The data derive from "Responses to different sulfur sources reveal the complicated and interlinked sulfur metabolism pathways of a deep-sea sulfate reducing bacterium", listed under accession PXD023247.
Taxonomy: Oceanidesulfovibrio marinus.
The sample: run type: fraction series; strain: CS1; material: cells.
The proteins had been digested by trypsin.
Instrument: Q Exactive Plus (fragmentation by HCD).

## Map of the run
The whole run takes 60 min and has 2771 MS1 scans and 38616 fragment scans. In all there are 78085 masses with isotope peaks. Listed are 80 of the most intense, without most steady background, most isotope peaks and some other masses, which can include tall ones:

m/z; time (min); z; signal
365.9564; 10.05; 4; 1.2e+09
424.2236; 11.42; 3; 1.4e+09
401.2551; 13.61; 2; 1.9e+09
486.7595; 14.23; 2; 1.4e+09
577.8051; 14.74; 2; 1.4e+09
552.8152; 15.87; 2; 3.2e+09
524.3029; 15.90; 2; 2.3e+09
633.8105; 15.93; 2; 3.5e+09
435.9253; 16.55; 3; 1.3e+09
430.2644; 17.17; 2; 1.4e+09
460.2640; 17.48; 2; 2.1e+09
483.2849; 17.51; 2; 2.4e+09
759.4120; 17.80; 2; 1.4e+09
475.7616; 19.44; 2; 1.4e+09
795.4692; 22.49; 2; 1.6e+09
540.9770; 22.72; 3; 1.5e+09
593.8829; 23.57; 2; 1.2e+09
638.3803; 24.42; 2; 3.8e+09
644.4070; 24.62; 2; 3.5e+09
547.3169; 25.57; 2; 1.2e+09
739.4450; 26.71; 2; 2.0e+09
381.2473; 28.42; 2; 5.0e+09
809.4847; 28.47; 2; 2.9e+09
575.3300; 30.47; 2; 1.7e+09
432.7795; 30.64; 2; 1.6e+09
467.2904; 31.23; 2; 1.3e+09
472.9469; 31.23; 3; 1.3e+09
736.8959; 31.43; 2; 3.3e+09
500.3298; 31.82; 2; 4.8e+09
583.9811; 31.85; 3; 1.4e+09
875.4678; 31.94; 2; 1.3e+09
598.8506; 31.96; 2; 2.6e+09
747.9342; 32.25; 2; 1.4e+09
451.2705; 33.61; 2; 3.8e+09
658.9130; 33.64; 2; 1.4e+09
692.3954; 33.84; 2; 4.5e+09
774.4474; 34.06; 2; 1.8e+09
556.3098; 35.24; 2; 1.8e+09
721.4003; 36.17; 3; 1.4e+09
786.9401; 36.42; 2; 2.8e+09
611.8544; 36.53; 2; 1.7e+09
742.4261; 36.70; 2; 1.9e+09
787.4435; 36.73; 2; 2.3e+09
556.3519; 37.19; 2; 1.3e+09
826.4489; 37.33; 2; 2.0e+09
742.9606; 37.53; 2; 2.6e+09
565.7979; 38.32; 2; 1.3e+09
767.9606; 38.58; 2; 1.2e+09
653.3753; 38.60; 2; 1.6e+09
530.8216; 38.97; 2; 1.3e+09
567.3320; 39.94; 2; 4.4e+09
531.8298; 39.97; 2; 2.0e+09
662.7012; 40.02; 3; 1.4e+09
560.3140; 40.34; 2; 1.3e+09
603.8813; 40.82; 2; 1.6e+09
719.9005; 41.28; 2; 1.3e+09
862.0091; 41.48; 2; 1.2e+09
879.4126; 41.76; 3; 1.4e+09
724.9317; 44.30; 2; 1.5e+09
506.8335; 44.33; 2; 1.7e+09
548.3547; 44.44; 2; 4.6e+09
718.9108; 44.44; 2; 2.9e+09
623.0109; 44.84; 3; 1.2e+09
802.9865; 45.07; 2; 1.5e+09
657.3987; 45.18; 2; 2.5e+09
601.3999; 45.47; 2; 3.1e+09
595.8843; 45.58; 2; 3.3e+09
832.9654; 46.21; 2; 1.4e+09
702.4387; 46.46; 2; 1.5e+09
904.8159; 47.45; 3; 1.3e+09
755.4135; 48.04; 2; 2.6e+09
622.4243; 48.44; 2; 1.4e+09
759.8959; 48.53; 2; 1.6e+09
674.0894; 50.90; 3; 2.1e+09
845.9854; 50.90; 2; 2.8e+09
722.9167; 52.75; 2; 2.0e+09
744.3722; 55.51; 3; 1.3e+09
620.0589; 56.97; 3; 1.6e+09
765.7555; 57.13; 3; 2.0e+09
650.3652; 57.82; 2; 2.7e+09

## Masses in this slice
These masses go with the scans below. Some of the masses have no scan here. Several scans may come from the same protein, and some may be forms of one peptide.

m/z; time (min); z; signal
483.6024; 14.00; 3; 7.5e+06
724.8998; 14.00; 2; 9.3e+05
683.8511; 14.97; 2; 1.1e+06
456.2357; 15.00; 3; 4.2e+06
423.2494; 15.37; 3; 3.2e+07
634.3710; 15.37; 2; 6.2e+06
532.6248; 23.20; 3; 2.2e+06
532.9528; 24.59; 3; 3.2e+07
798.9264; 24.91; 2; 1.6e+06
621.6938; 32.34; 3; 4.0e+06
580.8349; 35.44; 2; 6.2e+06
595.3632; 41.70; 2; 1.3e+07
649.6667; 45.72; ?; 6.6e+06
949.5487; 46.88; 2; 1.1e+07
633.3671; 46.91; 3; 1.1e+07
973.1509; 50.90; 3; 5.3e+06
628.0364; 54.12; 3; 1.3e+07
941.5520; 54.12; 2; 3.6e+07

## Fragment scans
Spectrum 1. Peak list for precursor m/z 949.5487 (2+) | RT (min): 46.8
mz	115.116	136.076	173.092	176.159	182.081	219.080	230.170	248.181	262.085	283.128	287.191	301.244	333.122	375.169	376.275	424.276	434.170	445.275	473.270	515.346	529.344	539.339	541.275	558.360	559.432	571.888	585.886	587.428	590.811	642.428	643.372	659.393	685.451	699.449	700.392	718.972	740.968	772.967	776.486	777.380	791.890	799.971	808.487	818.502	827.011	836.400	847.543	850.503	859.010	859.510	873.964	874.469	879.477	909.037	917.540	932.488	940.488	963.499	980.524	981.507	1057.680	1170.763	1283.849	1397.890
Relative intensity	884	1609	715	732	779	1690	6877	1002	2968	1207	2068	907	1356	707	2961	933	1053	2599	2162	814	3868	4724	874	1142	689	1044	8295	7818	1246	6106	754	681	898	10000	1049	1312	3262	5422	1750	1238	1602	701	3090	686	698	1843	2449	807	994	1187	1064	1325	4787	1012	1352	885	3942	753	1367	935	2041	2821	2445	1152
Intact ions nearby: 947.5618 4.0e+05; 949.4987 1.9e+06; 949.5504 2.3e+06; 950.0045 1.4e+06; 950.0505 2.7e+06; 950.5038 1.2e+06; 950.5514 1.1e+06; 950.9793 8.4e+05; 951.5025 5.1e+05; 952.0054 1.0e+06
Fragment assignments:
y1 +Y: 182.08
y2 +T: 283.13
b1 +[+229.1629]-K[+229.1629]: 587.43
b3 +PY: 847.54
b5 +PL: 1057.68
b6 +L: 1170.76
b6++: 585.89
b7 +L: 1283.85
b7++: 642.43
b8 +N: 1397.89
b8++: 699.45
b9++ +M[+15.9949]: 772.97
b10++ +A: 808.49
b11++ +T: 859.01
b10-NH3++: 799.97
b11-NH3++: 850.50
a1: 559.43
internal AT: 173.09
internal M[+15.9949]A: 219.08
internal NM[+15.9949]: 262.09
internal NM[+15.9949]A: 333.12
internal LNM[+15.9949]: 375.17
internal NM[+15.9949]AT: 434.17
Y immonium: 136.08
cleaved tag: 230.17
b11++ 13C: 859.51
First choice: [+229.1629]-K[+229.1629]PYPLLLNM[+15.9949]ATY
ID confidence: 99%
Close rivals: none
Source protein: ABC transporter substrate-binding protein (DQK91_19555, A0A6P1ZEQ2)

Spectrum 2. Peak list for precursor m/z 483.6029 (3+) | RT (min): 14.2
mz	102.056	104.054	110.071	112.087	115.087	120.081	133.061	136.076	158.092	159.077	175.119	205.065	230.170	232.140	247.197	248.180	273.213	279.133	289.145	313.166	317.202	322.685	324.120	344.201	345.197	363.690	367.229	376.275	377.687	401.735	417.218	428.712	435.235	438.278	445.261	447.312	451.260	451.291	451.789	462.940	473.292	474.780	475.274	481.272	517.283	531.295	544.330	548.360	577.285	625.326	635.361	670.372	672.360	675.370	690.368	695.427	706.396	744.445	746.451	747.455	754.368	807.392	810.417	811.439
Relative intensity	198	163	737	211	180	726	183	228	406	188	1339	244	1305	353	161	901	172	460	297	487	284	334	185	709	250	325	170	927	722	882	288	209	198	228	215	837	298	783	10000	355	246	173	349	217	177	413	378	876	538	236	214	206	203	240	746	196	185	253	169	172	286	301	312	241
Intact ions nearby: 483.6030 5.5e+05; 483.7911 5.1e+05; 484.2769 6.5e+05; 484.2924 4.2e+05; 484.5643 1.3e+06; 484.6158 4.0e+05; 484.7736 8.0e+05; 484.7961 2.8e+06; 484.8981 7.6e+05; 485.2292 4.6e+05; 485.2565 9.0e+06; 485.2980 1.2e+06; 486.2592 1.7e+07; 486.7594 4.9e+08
Fragment assignments:
y1 +K[+229.1629]: 376.28
y2 +A: 447.31
y3 +T: 548.36
y4 +F: 695.43
b1 +[+229.1629]-H: 367.23
b4 +SGN: 625.33
b4++: 313.17
b5 +E: 754.37
b5++: 377.69
E immonium: 102.06
H immonium: 110.07
F immonium: 120.08
cleaved tag: 230.17
First choice: [+229.1629]-HSGNEFTAK[+229.1629]
ID confidence: 99%
Close rivals: none
Source protein: ABC transporter substrate-binding protein (DQK91_19555, A0A6P1ZEQ2)

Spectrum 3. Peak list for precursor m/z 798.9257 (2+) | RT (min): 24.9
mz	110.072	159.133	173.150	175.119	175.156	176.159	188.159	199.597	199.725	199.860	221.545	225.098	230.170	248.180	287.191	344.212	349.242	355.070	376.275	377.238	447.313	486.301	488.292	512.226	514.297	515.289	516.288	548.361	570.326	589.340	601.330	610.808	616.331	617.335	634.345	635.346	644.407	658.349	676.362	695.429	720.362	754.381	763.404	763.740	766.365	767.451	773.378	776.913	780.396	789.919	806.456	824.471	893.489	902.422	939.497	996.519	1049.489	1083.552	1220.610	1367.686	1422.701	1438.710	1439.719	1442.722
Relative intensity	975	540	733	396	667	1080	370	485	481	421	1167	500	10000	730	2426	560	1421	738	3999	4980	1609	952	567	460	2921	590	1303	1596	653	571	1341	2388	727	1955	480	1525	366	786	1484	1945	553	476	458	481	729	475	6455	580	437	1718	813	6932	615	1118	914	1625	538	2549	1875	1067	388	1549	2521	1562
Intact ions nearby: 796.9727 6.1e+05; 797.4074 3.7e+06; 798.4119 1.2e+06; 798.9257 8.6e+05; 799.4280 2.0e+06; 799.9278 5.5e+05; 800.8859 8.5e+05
Relative to scan 2, this peptide measures about 148.05 Da heavier. Recurring here: scan 2's y1, y2, y3 and y4. Shifted by that mass: scan 2's b4 to 773.38 (b5 here), b5 to 902.42 (b6 here).
Fragment assignments:
y1 +K[+229.1629]: 376.28
y2 +A: 447.31
y3 +T: 548.36
y4 +F: 695.43
y5 +E: 824.47
y6 +N[+0.9840]: 939.50
y7 +G: 996.52
y8 +S: 1083.55
y9 +H: 1220.61
y9++: 610.81
b1 +[+229.1629]-F: 377.24
b2 +H: 514.30
b3 +S: 601.33
b4 +G: 658.35
b5 +N[+0.9840]: 773.38
b6 +E: 902.42
b7 +F: 1049.49
y5-H2O: 806.46
a1: 349.24
a2: 486.30
p-H2O++: 789.92
internal HS: 225.10
H immonium: 110.07
cleaved tag: 230.17
First choice: [+229.1629]-FHSGN[+0.9840]EFTAK[+229.1629]
ID confidence: 99%
Close rivals: none
Source protein: ABC transporter substrate-binding protein (DQK91_19555, A0A6P1ZEQ2)

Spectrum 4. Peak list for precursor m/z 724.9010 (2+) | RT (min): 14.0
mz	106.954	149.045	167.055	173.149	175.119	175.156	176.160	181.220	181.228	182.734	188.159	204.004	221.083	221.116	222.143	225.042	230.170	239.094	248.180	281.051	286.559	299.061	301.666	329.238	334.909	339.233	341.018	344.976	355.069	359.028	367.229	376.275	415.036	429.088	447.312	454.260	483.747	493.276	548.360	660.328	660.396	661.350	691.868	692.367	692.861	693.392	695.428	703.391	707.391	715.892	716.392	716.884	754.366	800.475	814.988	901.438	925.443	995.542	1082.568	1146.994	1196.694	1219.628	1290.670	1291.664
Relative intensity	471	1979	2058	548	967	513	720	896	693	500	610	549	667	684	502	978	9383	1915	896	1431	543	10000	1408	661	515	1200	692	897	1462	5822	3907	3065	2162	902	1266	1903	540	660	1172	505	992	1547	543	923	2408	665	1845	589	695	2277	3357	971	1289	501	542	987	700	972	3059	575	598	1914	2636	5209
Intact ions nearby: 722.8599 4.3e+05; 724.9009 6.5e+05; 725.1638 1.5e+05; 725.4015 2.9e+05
The same neutral mass as scan 2, in a different charge state and at about the same time. Shared peaks include scan 2's b1, b5, y1, y2, y3 and y4.
Fragment assignments:
y1 +K[+229.1629]: 376.28
y2 +A: 447.31
y3 +T: 548.36
y4 +F: 695.43
y7 +GNE: 995.54
y8 +S: 1082.57
b1 +[+229.1629]-H: 367.23
b2 +S: 454.26
b5 +GNE: 754.37
b6 +F: 901.44
b3-H2O: 493.28
a1: 339.23
p-H2O++: 715.89
cleaved tag: 230.17
p-H2O++ 13C: 716.39
First choice: [+229.1629]-HSGNEFTAK[+229.1629]
ID confidence: 99%
Close rivals: none
Source protein: ABC transporter substrate-binding protein (DQK91_19555, A0A6P1ZEQ2)

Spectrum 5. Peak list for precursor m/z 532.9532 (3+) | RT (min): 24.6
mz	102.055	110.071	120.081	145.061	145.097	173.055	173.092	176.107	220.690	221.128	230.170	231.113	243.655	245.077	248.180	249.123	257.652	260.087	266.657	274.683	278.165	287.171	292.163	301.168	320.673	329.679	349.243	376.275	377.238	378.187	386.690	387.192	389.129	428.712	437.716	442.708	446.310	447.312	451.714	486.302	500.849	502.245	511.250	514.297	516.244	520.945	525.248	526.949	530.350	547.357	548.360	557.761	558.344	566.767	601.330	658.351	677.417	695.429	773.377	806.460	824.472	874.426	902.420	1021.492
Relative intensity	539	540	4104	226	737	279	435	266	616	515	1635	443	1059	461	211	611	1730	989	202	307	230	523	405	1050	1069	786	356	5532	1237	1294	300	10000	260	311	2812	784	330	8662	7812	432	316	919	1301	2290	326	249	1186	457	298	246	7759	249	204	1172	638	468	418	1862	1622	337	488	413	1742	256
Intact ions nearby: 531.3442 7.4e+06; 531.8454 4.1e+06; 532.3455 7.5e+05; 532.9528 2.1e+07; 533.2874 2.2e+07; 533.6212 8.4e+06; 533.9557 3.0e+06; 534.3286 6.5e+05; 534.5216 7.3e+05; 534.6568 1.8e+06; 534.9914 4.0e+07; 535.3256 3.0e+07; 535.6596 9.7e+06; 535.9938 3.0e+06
Same neutral mass as scan 3, in a different charge state and at about the same time. Recurring here: scan 3's b4, b5, b6, y1, y2, y3, y4 and y5.
Fragment assignments:
y1 +K[+229.1629]: 376.28
y2 +A: 447.31
y3 +T: 548.36
y3++: 274.68
y4 +F: 695.43
y5 +E: 824.47
b1 +[+229.1629]-F: 377.24
b2 +H: 514.30
b2++: 257.65
b3 +S: 601.33
b3++: 301.17
b4 +G: 658.35
b4++: 329.68
b5 +N[+0.9840]: 773.38
b5++: 387.19
b6 +E: 902.42
b6++: 451.71
b7++ +F: 525.25
y3-H2O: 530.35
y4-H2O: 677.42
y5-H2O: 806.46
b3-H2O++: 292.16
b4-H2O++: 320.67
b5-H2O++: 378.19
b6-H2O++: 442.71
b7-H2O++: 516.24
b8-H2O++: 566.77
a1: 349.24
a2: 486.30
a6: 874.43
p-H2O+++: 526.95
internal SG: 145.06
internal TA-CO: 145.10
internal GN[+0.9840]: 173.06
internal TA: 173.09
internal FT-CO: 221.13
internal FT-H2O: 231.11
internal N[+0.9840]E: 245.08
internal FT: 249.12
internal SGN[+0.9840]: 260.09
internal SGN[+0.9840]E: 389.13
E immonium: 102.06
H immonium: 110.07
F immonium: 120.08
cleaved tag: 230.17
First choice: [+229.1629]-FHSGN[+0.9840]EFTAK[+229.1629]
ID confidence: 99%
Close rivals: none
Source protein: ABC transporter substrate-binding protein (DQK91_19555, A0A6P1ZEQ2)

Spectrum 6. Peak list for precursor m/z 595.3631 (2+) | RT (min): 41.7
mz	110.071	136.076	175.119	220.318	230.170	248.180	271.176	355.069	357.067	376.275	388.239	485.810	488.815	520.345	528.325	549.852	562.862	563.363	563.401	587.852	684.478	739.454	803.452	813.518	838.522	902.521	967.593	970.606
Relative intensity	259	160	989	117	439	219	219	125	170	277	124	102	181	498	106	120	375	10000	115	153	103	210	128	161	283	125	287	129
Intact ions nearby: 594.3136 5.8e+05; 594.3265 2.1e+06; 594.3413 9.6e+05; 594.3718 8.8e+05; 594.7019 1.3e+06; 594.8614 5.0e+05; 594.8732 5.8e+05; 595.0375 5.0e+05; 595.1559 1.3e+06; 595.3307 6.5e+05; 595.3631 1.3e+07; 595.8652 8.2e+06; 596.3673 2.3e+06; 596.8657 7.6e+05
Fragment assignments:
y1 +R: 175.12
y6: 684.48
y7 +E: 813.52
b5: 803.45
b6 +V: 902.52
y2-NH3: 271.18
b5-CH4SO: 739.45
b6-CH4SO: 838.52
p-CH4SO++: 563.36
cleaved tag: 230.17
First choice: [+229.1629]-M[+15.9949]ELLAVIR
ID confidence: 90%
Close rivals: none
Source protein: Ribonuclease H (rnhA, A0A6M4XMU4)

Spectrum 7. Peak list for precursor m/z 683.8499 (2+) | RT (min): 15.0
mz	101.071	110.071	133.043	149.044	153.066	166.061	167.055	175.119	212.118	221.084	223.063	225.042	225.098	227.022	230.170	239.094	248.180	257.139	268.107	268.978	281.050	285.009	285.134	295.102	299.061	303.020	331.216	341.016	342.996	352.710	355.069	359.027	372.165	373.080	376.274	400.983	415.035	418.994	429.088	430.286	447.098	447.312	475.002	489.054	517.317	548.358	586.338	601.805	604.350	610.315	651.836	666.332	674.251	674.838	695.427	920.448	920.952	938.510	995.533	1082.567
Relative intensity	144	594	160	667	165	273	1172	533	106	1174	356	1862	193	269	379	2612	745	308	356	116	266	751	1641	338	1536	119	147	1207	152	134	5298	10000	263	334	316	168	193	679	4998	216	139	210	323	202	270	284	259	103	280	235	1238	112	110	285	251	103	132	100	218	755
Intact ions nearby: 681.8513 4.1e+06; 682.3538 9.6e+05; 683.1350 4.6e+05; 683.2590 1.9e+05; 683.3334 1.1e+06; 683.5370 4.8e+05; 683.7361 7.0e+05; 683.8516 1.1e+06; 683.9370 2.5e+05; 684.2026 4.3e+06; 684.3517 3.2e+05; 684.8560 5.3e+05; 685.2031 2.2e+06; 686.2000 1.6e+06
Compared with scan 2, the neutral mass is about 82.10 Da lighter. Recurring here: scan 2's y1, y2, y3 and y4. Moved by the same mass: that scan's b1 to 285.13 (b2 here).
Fragment assignments:
y1 +K[+229.1629]: 376.27
y2 +A: 447.31
y3 +T: 548.36
y4 +F: 695.43
y6 +NE: 938.51
y7 +G: 995.53
y8 +S: 1082.57
y9++ +H: 610.32
b2 +FH: 285.13
b3 +S: 372.17
y2-NH3: 430.29
y9-NH3++: 601.81
a2: 257.14
p-H2O++: 674.84
H immonium: 110.07
cleaved tag: 230.17
First choice: FHSGNEFTAK[+229.1629]
ID confidence: 90%
Close rivals: none
Source protein: ABC transporter substrate-binding protein (DQK91_19555, A0A6P1ZEQ2)

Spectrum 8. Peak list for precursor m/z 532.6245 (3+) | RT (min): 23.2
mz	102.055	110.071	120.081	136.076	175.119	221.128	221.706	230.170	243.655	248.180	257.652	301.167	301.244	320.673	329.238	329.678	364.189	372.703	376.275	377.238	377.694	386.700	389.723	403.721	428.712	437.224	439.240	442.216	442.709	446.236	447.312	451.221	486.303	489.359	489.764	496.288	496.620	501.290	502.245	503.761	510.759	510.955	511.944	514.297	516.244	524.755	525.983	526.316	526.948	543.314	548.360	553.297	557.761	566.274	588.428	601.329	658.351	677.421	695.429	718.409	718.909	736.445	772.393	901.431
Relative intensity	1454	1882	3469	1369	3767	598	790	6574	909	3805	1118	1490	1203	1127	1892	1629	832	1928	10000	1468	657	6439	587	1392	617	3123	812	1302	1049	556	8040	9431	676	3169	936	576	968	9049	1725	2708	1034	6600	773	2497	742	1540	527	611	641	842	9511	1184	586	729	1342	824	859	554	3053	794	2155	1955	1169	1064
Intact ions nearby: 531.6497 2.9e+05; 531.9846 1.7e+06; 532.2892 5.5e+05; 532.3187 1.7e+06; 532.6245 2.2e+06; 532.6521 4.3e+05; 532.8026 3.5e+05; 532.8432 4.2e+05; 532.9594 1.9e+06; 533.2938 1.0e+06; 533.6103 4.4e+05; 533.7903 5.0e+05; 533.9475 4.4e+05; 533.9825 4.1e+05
Relative to scan 7, this peptide measures about 229.17 Da heavier. The peaks in common include scan 7's y1, y2, y3 and y4. Moved by the same mass: scan 7's b2 to 514.30, b3 to 601.33.
Fragment assignments:
y1 +K[+229.1629]: 376.28
y2 +A: 447.31
y3 +T: 548.36
y4 +F: 695.43
b1 +[+229.1629]-F: 377.24
b2 +H: 514.30
b2++: 257.65
b3 +S: 601.33
b3++: 301.17
b4 +G: 658.35
b4++: 329.68
b5 +N: 772.39
b5++: 386.70
b6 +E: 901.43
b6++: 451.22
b7++ +F: 524.76
y4-H2O: 677.42
b2-H2O: 496.29
b4-H2O++: 320.67
b5-H2O++: 377.69
b6-H2O++: 442.22
b6-NH3++: 442.71
b7-NH3++: 516.24
b8-H2O++: 566.27
a2: 486.30
p-NH3+++: 526.95
E immonium: 102.06
H immonium: 110.07
F immonium: 120.08
cleaved tag: 230.17
First choice: [+229.1629]-FHSGNEFTAK[+229.1629]
ID confidence: 99%
Close rivals: none
Source protein: ABC transporter substrate-binding protein (DQK91_19555, A0A6P1ZEQ2)

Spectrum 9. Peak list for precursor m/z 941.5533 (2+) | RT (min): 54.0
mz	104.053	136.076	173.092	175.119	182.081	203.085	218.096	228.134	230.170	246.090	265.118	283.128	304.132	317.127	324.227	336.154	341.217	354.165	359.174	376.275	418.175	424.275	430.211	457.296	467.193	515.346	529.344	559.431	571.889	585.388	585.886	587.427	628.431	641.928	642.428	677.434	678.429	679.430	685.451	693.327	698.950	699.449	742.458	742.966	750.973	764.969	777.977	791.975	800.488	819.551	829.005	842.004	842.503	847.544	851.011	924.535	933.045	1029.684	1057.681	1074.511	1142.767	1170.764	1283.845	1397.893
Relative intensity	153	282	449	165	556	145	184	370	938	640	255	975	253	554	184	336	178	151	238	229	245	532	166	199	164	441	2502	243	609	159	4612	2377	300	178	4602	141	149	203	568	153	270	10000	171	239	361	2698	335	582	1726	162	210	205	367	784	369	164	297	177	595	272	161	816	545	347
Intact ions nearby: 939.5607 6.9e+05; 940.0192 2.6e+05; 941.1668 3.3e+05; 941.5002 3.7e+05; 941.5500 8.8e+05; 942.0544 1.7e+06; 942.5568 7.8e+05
Compared with scan 1, the neutral mass is about 15.99 Da lighter. Recurring here: that scan's b6, b6++, b7, b7++, b8, b8++, y1 and y2. Shifted by that mass, divided by the ion's charge: scan 1's b9++ to 764.97, b10++ to 800.49, b11++ to 851.01.
Fragment assignments:
y1 +Y: 182.08
y2 +T: 283.13
y3 +A: 354.17
b1 +[+229.1629]-K[+229.1629]: 587.43
b3 +PY: 847.54
b5 +PL: 1057.68
b6 +L: 1170.76
b6++: 585.89
b7 +L: 1283.85
b7++: 642.43
b8 +N: 1397.89
b8++: 699.45
b9++ +M: 764.97
b10++ +A: 800.49
b11++ +T: 851.01
y2-H2O: 265.12
y3-H2O: 336.15
y4-H2O: 467.19
b10-NH3++: 791.98
b11-H2O++: 842.00
b11-NH3++: 842.50
a1: 559.43
a3: 819.55
a5: 1029.68
a6: 1142.77
internal AT: 173.09
internal MA: 203.09
internal NM-CO: 218.10
internal LN: 228.13
internal NM: 246.09
internal MAT: 304.13
internal NMA: 317.13
internal PLL: 324.23
internal LLN: 341.22
internal LNM: 359.17
internal NMAT: 418.18
internal LNMA: 430.21
M immonium: 104.05
Y immonium: 136.08
cleaved tag: 230.17
First choice: [+229.1629]-K[+229.1629]PYPLLLNMATY
ID confidence: 99%
Close rivals: none
Source protein: ABC transporter substrate-binding protein (DQK91_19555, A0A6P1ZEQ2)

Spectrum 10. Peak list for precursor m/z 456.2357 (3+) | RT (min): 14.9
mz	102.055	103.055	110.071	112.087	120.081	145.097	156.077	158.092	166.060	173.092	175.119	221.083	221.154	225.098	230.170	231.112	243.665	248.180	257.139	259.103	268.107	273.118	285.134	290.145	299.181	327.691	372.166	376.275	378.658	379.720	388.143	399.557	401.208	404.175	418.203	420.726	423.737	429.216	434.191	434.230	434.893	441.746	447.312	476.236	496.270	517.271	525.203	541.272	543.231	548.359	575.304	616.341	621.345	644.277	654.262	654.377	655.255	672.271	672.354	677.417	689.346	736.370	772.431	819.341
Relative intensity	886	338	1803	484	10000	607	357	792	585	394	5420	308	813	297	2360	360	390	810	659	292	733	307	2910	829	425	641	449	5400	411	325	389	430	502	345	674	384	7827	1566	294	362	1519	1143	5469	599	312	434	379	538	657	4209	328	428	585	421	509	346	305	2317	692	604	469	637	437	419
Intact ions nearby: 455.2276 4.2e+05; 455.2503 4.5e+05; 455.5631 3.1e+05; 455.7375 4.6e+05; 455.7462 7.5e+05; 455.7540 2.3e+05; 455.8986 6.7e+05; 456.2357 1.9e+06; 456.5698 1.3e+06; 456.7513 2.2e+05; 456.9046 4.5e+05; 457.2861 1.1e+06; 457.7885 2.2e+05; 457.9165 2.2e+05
Same neutral mass as scan 7, in a different charge state and at about the same time. Recurring here: scan 7's b2, b3, y1, y2 and y3.
Fragment assignments:
y1 +K[+229.1629]: 376.28
y2 +A: 447.31
y3 +T: 548.36
b2 +FH: 285.13
b3 +S: 372.17
b5 +GN: 543.23
b6 +E: 672.27
b7 +F: 819.34
y4-H2O: 677.42
b6-H2O: 654.26
a2: 257.14
a6: 644.28
internal TA-CO: 145.10
internal TA: 173.09
internal HS: 225.10
internal SGN: 259.10
internal SGNE: 388.14
E immonium: 102.06
H immonium: 110.07
F immonium: 120.08
cleaved tag: 230.17
First choice: FHSGNEFTAK[+229.1629]
ID confidence: 99%
Close rivals: none
Source protein: ABC transporter substrate-binding protein (DQK91_19555, A0A6P1ZEQ2)

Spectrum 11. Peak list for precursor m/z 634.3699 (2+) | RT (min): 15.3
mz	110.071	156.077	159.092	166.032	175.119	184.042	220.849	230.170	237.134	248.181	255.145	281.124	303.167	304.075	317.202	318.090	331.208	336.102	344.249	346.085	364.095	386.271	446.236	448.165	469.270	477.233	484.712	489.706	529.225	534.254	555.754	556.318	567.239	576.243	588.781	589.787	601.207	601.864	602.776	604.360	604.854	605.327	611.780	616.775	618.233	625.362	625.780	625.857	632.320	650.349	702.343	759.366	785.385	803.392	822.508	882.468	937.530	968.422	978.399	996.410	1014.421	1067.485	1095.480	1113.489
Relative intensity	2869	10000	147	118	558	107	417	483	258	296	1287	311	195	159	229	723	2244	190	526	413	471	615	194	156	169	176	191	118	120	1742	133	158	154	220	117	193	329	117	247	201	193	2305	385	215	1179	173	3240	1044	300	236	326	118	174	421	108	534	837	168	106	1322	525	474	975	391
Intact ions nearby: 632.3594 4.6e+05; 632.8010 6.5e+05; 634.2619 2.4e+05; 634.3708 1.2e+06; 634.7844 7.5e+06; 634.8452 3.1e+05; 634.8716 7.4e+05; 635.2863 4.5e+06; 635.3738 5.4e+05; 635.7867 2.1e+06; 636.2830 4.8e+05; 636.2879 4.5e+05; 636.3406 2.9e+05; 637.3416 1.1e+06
Fragment assignments:
y1 +R: 175.12
y3 +VG: 331.21
y4 +D: 446.24
y8: 882.47
b1 +[+229.1629]-R: 386.27
b5: 822.51
b6 +D: 937.53
b6++: 469.27
p-H2O++: 625.36
p-NH3++: 625.86
cleaved tag: 230.17
First choice: [+229.1629]-RPLPEDVGR
ID confidence: 90%
Close rivals: none
Source protein: Organic solvent ABC transporter permease (DQK91_08315, A0A6P1ZLE5)

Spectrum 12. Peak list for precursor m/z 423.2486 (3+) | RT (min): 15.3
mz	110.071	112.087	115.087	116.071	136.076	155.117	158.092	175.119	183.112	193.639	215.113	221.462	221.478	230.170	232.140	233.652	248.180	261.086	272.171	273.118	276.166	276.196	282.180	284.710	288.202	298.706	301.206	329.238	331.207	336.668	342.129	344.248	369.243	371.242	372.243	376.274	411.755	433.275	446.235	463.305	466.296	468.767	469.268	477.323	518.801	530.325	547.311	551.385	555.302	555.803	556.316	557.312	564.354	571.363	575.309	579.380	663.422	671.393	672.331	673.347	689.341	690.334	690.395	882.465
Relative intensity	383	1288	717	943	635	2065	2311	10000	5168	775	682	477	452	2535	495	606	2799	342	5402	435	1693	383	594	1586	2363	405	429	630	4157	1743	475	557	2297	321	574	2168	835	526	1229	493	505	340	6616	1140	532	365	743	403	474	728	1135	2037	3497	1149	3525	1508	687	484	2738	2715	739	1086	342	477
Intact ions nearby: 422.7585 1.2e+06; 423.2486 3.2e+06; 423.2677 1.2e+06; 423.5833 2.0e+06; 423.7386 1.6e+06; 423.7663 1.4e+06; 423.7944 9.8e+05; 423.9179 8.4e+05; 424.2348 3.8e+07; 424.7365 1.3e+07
The same neutral mass as scan 11, in a different charge state and at about the same time. The peaks in common include scan 11's b6++, y1, y3, y4 and y8.
Fragment assignments:
y1 +R: 175.12
y2 +G: 232.14
y3 +V: 331.21
y4 +D: 446.24
y6 +PE: 672.33
y6++: 336.67
y8 +PL: 882.47
b1++ +[+229.1629]-R: 193.64
b3++ +PL: 298.71
b5++ +PE: 411.76
b6++ +D: 469.27
b7++ +V: 518.80
b8++ +G: 547.31
y1-NH3: 158.09
y2-NH3: 215.11
b2-NH3: 466.30
b2-NH3++: 233.65
b3-NH3: 579.38
internal PED: 342.13
R-NH3 immonium: 112.09
cleaved tag: 230.17
First choice: [+229.1629]-RPLPEDVGR
ID confidence: 99%
Close rivals: none
Source protein: Organic solvent ABC transporter permease (DQK91_08315, A0A6P1ZLE5)

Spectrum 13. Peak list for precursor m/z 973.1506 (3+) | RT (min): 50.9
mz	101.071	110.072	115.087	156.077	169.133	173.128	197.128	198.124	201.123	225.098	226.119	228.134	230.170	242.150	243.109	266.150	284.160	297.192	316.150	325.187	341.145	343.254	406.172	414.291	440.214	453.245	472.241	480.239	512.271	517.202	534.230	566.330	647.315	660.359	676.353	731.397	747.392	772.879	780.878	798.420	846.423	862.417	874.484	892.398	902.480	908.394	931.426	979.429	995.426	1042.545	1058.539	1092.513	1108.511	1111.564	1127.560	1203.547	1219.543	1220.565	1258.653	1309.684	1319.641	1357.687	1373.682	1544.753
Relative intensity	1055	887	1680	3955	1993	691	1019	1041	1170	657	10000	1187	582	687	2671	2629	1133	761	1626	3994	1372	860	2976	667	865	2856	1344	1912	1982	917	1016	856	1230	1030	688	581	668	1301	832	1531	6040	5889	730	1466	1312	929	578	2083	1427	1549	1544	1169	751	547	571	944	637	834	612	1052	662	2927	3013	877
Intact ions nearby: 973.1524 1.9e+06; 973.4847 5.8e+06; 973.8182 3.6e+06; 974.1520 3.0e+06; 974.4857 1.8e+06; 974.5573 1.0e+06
Fragment assignments:
y1 +H: 156.08
y2 +S: 243.11
y3 +Y: 406.17
y4 +Q: 534.23
y5 +L: 647.32
y8 +GGM: 892.40
y9 +S: 979.43
y10 +L: 1092.51
y11 +Q: 1220.57
y12 +V: 1319.64
y14 +PQ: 1544.75
y14++: 772.88
b1 +[+229.1629]-L: 343.25
b2 +A: 414.29
b4 +M[+15.9949]D: 676.35
b5 +A: 747.39
b6 +D: 862.42
b8 +PV: 1058.54
b10 +SL: 1258.65
b11 +D: 1373.68
y2-H2O: 225.10
y4-NH3: 517.20
y11-NH3: 1203.55
b6-CH4SO: 798.42
b9-H2O: 1127.56
b11-CH4SO: 1309.68
internal PVS-H2O: 266.15
internal PVS: 284.16
internal SLD: 316.15
internal PQV: 325.19
internal DPQ: 341.15
internal DPQV: 440.21
internal PQVQ: 453.25
internal PVSLD: 512.27
internal PQVQL: 566.33
Q immonium: 101.07
H immonium: 110.07
cleaved tag: 230.17
First choice: [+229.1629]-LAM[+15.9949]DADPVSLDPQVQLSGGMLQYSH
ID confidence: 99%
Close rivals: none
Source protein: ABC transporter substrate-binding protein (DQK91_19555, A0A6P1ZEQ2)

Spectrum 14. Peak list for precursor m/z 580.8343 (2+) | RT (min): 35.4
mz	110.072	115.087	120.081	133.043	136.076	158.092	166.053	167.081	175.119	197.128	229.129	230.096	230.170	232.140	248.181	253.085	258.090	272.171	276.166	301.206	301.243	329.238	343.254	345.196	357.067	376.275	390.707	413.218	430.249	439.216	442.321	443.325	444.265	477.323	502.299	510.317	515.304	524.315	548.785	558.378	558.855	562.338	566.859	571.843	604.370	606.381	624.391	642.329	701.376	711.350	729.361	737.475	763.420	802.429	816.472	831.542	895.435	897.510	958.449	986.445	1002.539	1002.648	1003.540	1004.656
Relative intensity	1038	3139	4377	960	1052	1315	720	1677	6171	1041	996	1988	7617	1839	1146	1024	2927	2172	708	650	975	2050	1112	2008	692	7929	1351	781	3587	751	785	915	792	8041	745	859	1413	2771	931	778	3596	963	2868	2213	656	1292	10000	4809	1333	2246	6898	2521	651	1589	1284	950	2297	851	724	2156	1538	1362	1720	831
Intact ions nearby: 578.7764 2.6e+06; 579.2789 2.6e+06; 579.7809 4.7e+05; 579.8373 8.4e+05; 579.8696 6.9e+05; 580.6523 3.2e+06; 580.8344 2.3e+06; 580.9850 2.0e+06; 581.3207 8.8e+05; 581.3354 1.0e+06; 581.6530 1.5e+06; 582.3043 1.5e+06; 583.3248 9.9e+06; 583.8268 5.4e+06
Fragment assignments:
y1 +R: 175.12
y7: 816.47
b1 +[+229.1629]-D: 345.20
b2 +V: 444.27
b3 +A: 515.30
b4 +W: 701.38
b5 +T: 802.43
y1-NH3: 158.09
y2-NH3: 229.13
b6-H2O: 897.51
cleaved tag: 230.17
First choice: [+229.1629]-DVAWTLAR
ID confidence: 90%
Close rivals: none
Source protein: ABC transporter substrate-binding protein (DQK91_19555, A0A6P1ZEQ2)

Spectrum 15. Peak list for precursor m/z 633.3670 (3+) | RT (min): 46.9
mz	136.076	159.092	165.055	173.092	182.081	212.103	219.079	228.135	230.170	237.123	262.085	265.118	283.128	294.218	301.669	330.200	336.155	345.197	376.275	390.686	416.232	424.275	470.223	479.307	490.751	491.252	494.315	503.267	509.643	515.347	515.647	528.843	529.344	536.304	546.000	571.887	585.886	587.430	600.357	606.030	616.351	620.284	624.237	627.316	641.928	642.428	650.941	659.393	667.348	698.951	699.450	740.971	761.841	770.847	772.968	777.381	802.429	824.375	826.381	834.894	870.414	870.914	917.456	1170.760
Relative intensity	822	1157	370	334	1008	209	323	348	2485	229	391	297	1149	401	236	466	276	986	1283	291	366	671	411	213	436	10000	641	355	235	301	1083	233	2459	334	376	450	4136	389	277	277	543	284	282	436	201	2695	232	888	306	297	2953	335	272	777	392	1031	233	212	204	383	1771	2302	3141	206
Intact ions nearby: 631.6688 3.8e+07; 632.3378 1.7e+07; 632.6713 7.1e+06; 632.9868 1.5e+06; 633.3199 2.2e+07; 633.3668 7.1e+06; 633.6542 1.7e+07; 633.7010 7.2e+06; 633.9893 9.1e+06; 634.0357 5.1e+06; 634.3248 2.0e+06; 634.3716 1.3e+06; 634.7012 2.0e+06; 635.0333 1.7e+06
Same neutral mass as scan 1, in a different charge state and at about the same time. The peaks in common include that scan's b1, b6, b6++, b7++, b8++, b9++, y1 and y2.
Fragment assignments:
y1 +Y: 182.08
y2 +T: 283.13
b1 +[+229.1629]-K[+229.1629]: 587.43
b1++: 294.22
b3++ +PY: 424.28
b5++ +PL: 529.34
b6 +L: 1170.76
b6++: 585.89
b7++ +L: 642.43
b8++ +N: 699.45
b9++ +M[+15.9949]: 772.97
y2-H2O: 265.12
y3-H2O: 336.16
Y immonium: 136.08
cleaved tag: 230.17
First choice: [+229.1629]-K[+229.1629]PYPLLLNM[+15.9949]ATY
ID confidence: 99%
Close rivals: none
Source protein: ABC transporter substrate-binding protein (DQK91_19555, A0A6P1ZEQ2)

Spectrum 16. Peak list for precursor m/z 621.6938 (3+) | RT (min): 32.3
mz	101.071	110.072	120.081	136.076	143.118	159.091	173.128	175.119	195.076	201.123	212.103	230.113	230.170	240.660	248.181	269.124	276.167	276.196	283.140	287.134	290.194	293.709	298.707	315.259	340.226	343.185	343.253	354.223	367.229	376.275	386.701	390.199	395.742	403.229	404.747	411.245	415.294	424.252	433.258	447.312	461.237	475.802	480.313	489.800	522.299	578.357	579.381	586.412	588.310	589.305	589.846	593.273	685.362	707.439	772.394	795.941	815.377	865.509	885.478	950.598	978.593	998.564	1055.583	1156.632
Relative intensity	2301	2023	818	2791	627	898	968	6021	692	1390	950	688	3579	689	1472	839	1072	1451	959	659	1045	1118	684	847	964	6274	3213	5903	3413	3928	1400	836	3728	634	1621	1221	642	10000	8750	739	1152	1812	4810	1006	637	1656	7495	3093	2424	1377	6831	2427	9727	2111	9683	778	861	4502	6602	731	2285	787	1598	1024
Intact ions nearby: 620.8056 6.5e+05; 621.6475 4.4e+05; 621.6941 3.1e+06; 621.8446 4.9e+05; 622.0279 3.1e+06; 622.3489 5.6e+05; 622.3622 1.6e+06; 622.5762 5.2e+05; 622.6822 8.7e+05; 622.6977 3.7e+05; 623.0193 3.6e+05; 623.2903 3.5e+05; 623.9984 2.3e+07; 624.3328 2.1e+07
Fragment assignments:
y1 +R: 175.12
y3 +LD: 403.23
y5 +GQ: 588.31
y6 +P: 685.36
y6++: 343.19
y7 +S: 772.39
y7++: 386.70
y8 +I: 885.48
y9 +I: 998.56
y10 +G: 1055.58
y11 +T: 1156.63
b1 +[+229.1629]-H: 367.23
b2 +L: 480.31
b2++: 240.66
b3 +V: 579.38
b3++: 290.19
b4 +Q: 707.44
b4++: 354.22
b5++ +T: 404.75
b6 +G: 865.51
b6++: 433.26
b7 +I: 978.59
b7++: 489.80
b5-H2O++: 395.74
b6-H2O++: 424.25
a7: 950.60
internal IS-CO: 173.13
internal IS: 201.12
internal QT-H2O: 212.10
internal QT: 230.11
internal QTG-H2O: 269.12
internal PGQ: 283.14
internal QTG: 287.13
Q immonium: 101.07
H immonium: 110.07
cleaved tag: 230.17
First choice: [+229.1629]-HLVQTGIISPGQLDR
ID confidence: 99%
Close rivals: none
Source protein: Uncharacterized protein (E8L03_20200, A0ABX6NLI5)

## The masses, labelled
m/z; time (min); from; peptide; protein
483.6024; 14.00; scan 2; [+229.1629]-HSGNEFTAK[+229.1629]; ABC transporter substrate-binding protein (A0A6P1ZEQ2)
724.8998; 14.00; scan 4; [+229.1629]-HSGNEFTAK[+229.1629]; ABC transporter substrate-binding protein (A0A6P1ZEQ2)
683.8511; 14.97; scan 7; FHSGNEFTAK[+229.1629]; ABC transporter substrate-binding protein (A0A6P1ZEQ2)
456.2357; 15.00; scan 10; FHSGNEFTAK[+229.1629]; ABC transporter substrate-binding protein (A0A6P1ZEQ2)
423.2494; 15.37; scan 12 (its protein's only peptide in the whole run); [+229.1629]-RPLPEDVGR; Organic solvent ABC transporter permease (A0A6P1ZLE5) (rests on one peptide)
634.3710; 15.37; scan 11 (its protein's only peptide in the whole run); [+229.1629]-RPLPEDVGR; Organic solvent ABC transporter permease (A0A6P1ZLE5) (rests on one peptide)
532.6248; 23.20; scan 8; [+229.1629]-FHSGNEFTAK[+229.1629]; ABC transporter substrate-binding protein (A0A6P1ZEQ2)
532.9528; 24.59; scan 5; [+229.1629]-FHSGN[+0.9840]EFTAK[+229.1629]; ABC transporter substrate-binding protein (A0A6P1ZEQ2)
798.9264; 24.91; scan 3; [+229.1629]-FHSGN[+0.9840]EFTAK[+229.1629]; ABC transporter substrate-binding protein (A0A6P1ZEQ2)
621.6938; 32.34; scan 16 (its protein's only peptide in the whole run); [+229.1629]-HLVQTGIISPGQLDR; Uncharacterized protein (A0ABX6NLI5) (rests on one peptide)
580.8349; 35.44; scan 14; [+229.1629]-DVAWTLAR; ABC transporter substrate-binding protein (A0A6P1ZEQ2)
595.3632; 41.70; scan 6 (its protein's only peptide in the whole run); [+229.1629]-M[+15.9949]ELLAVIR; rnhA (rests on one peptide)
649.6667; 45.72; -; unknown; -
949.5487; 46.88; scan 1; [+229.1629]-K[+229.1629]PYPLLLNM[+15.9949]ATY; ABC transporter substrate-binding protein (A0A6P1ZEQ2)
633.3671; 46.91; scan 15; [+229.1629]-K[+229.1629]PYPLLLNM[+15.9949]ATY; ABC transporter substrate-binding protein (A0A6P1ZEQ2)
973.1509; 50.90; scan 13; [+229.1629]-LAM[+15.9949]DADPVSLDPQVQLSGGMLQYSH; ABC transporter substrate-binding protein (A0A6P1ZEQ2)
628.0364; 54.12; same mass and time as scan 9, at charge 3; [+229.1629]-K[+229.1629]PYPLLLNMATY; ABC transporter substrate-binding protein (A0A6P1ZEQ2)
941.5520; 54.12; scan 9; [+229.1629]-K[+229.1629]PYPLLLNMATY; ABC transporter substrate-binding protein (A0A6P1ZEQ2)

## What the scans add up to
- Scans 1, 2, 3, 4, 5, 7, 8, 9, 10, 13, 14 and 15: 5 peptides of ABC transporter substrate-binding protein (DQK91_19555, A0A6P1ZEQ2). These scans cover residues 27-51, 92-109 and 140-151 of its 516 residues.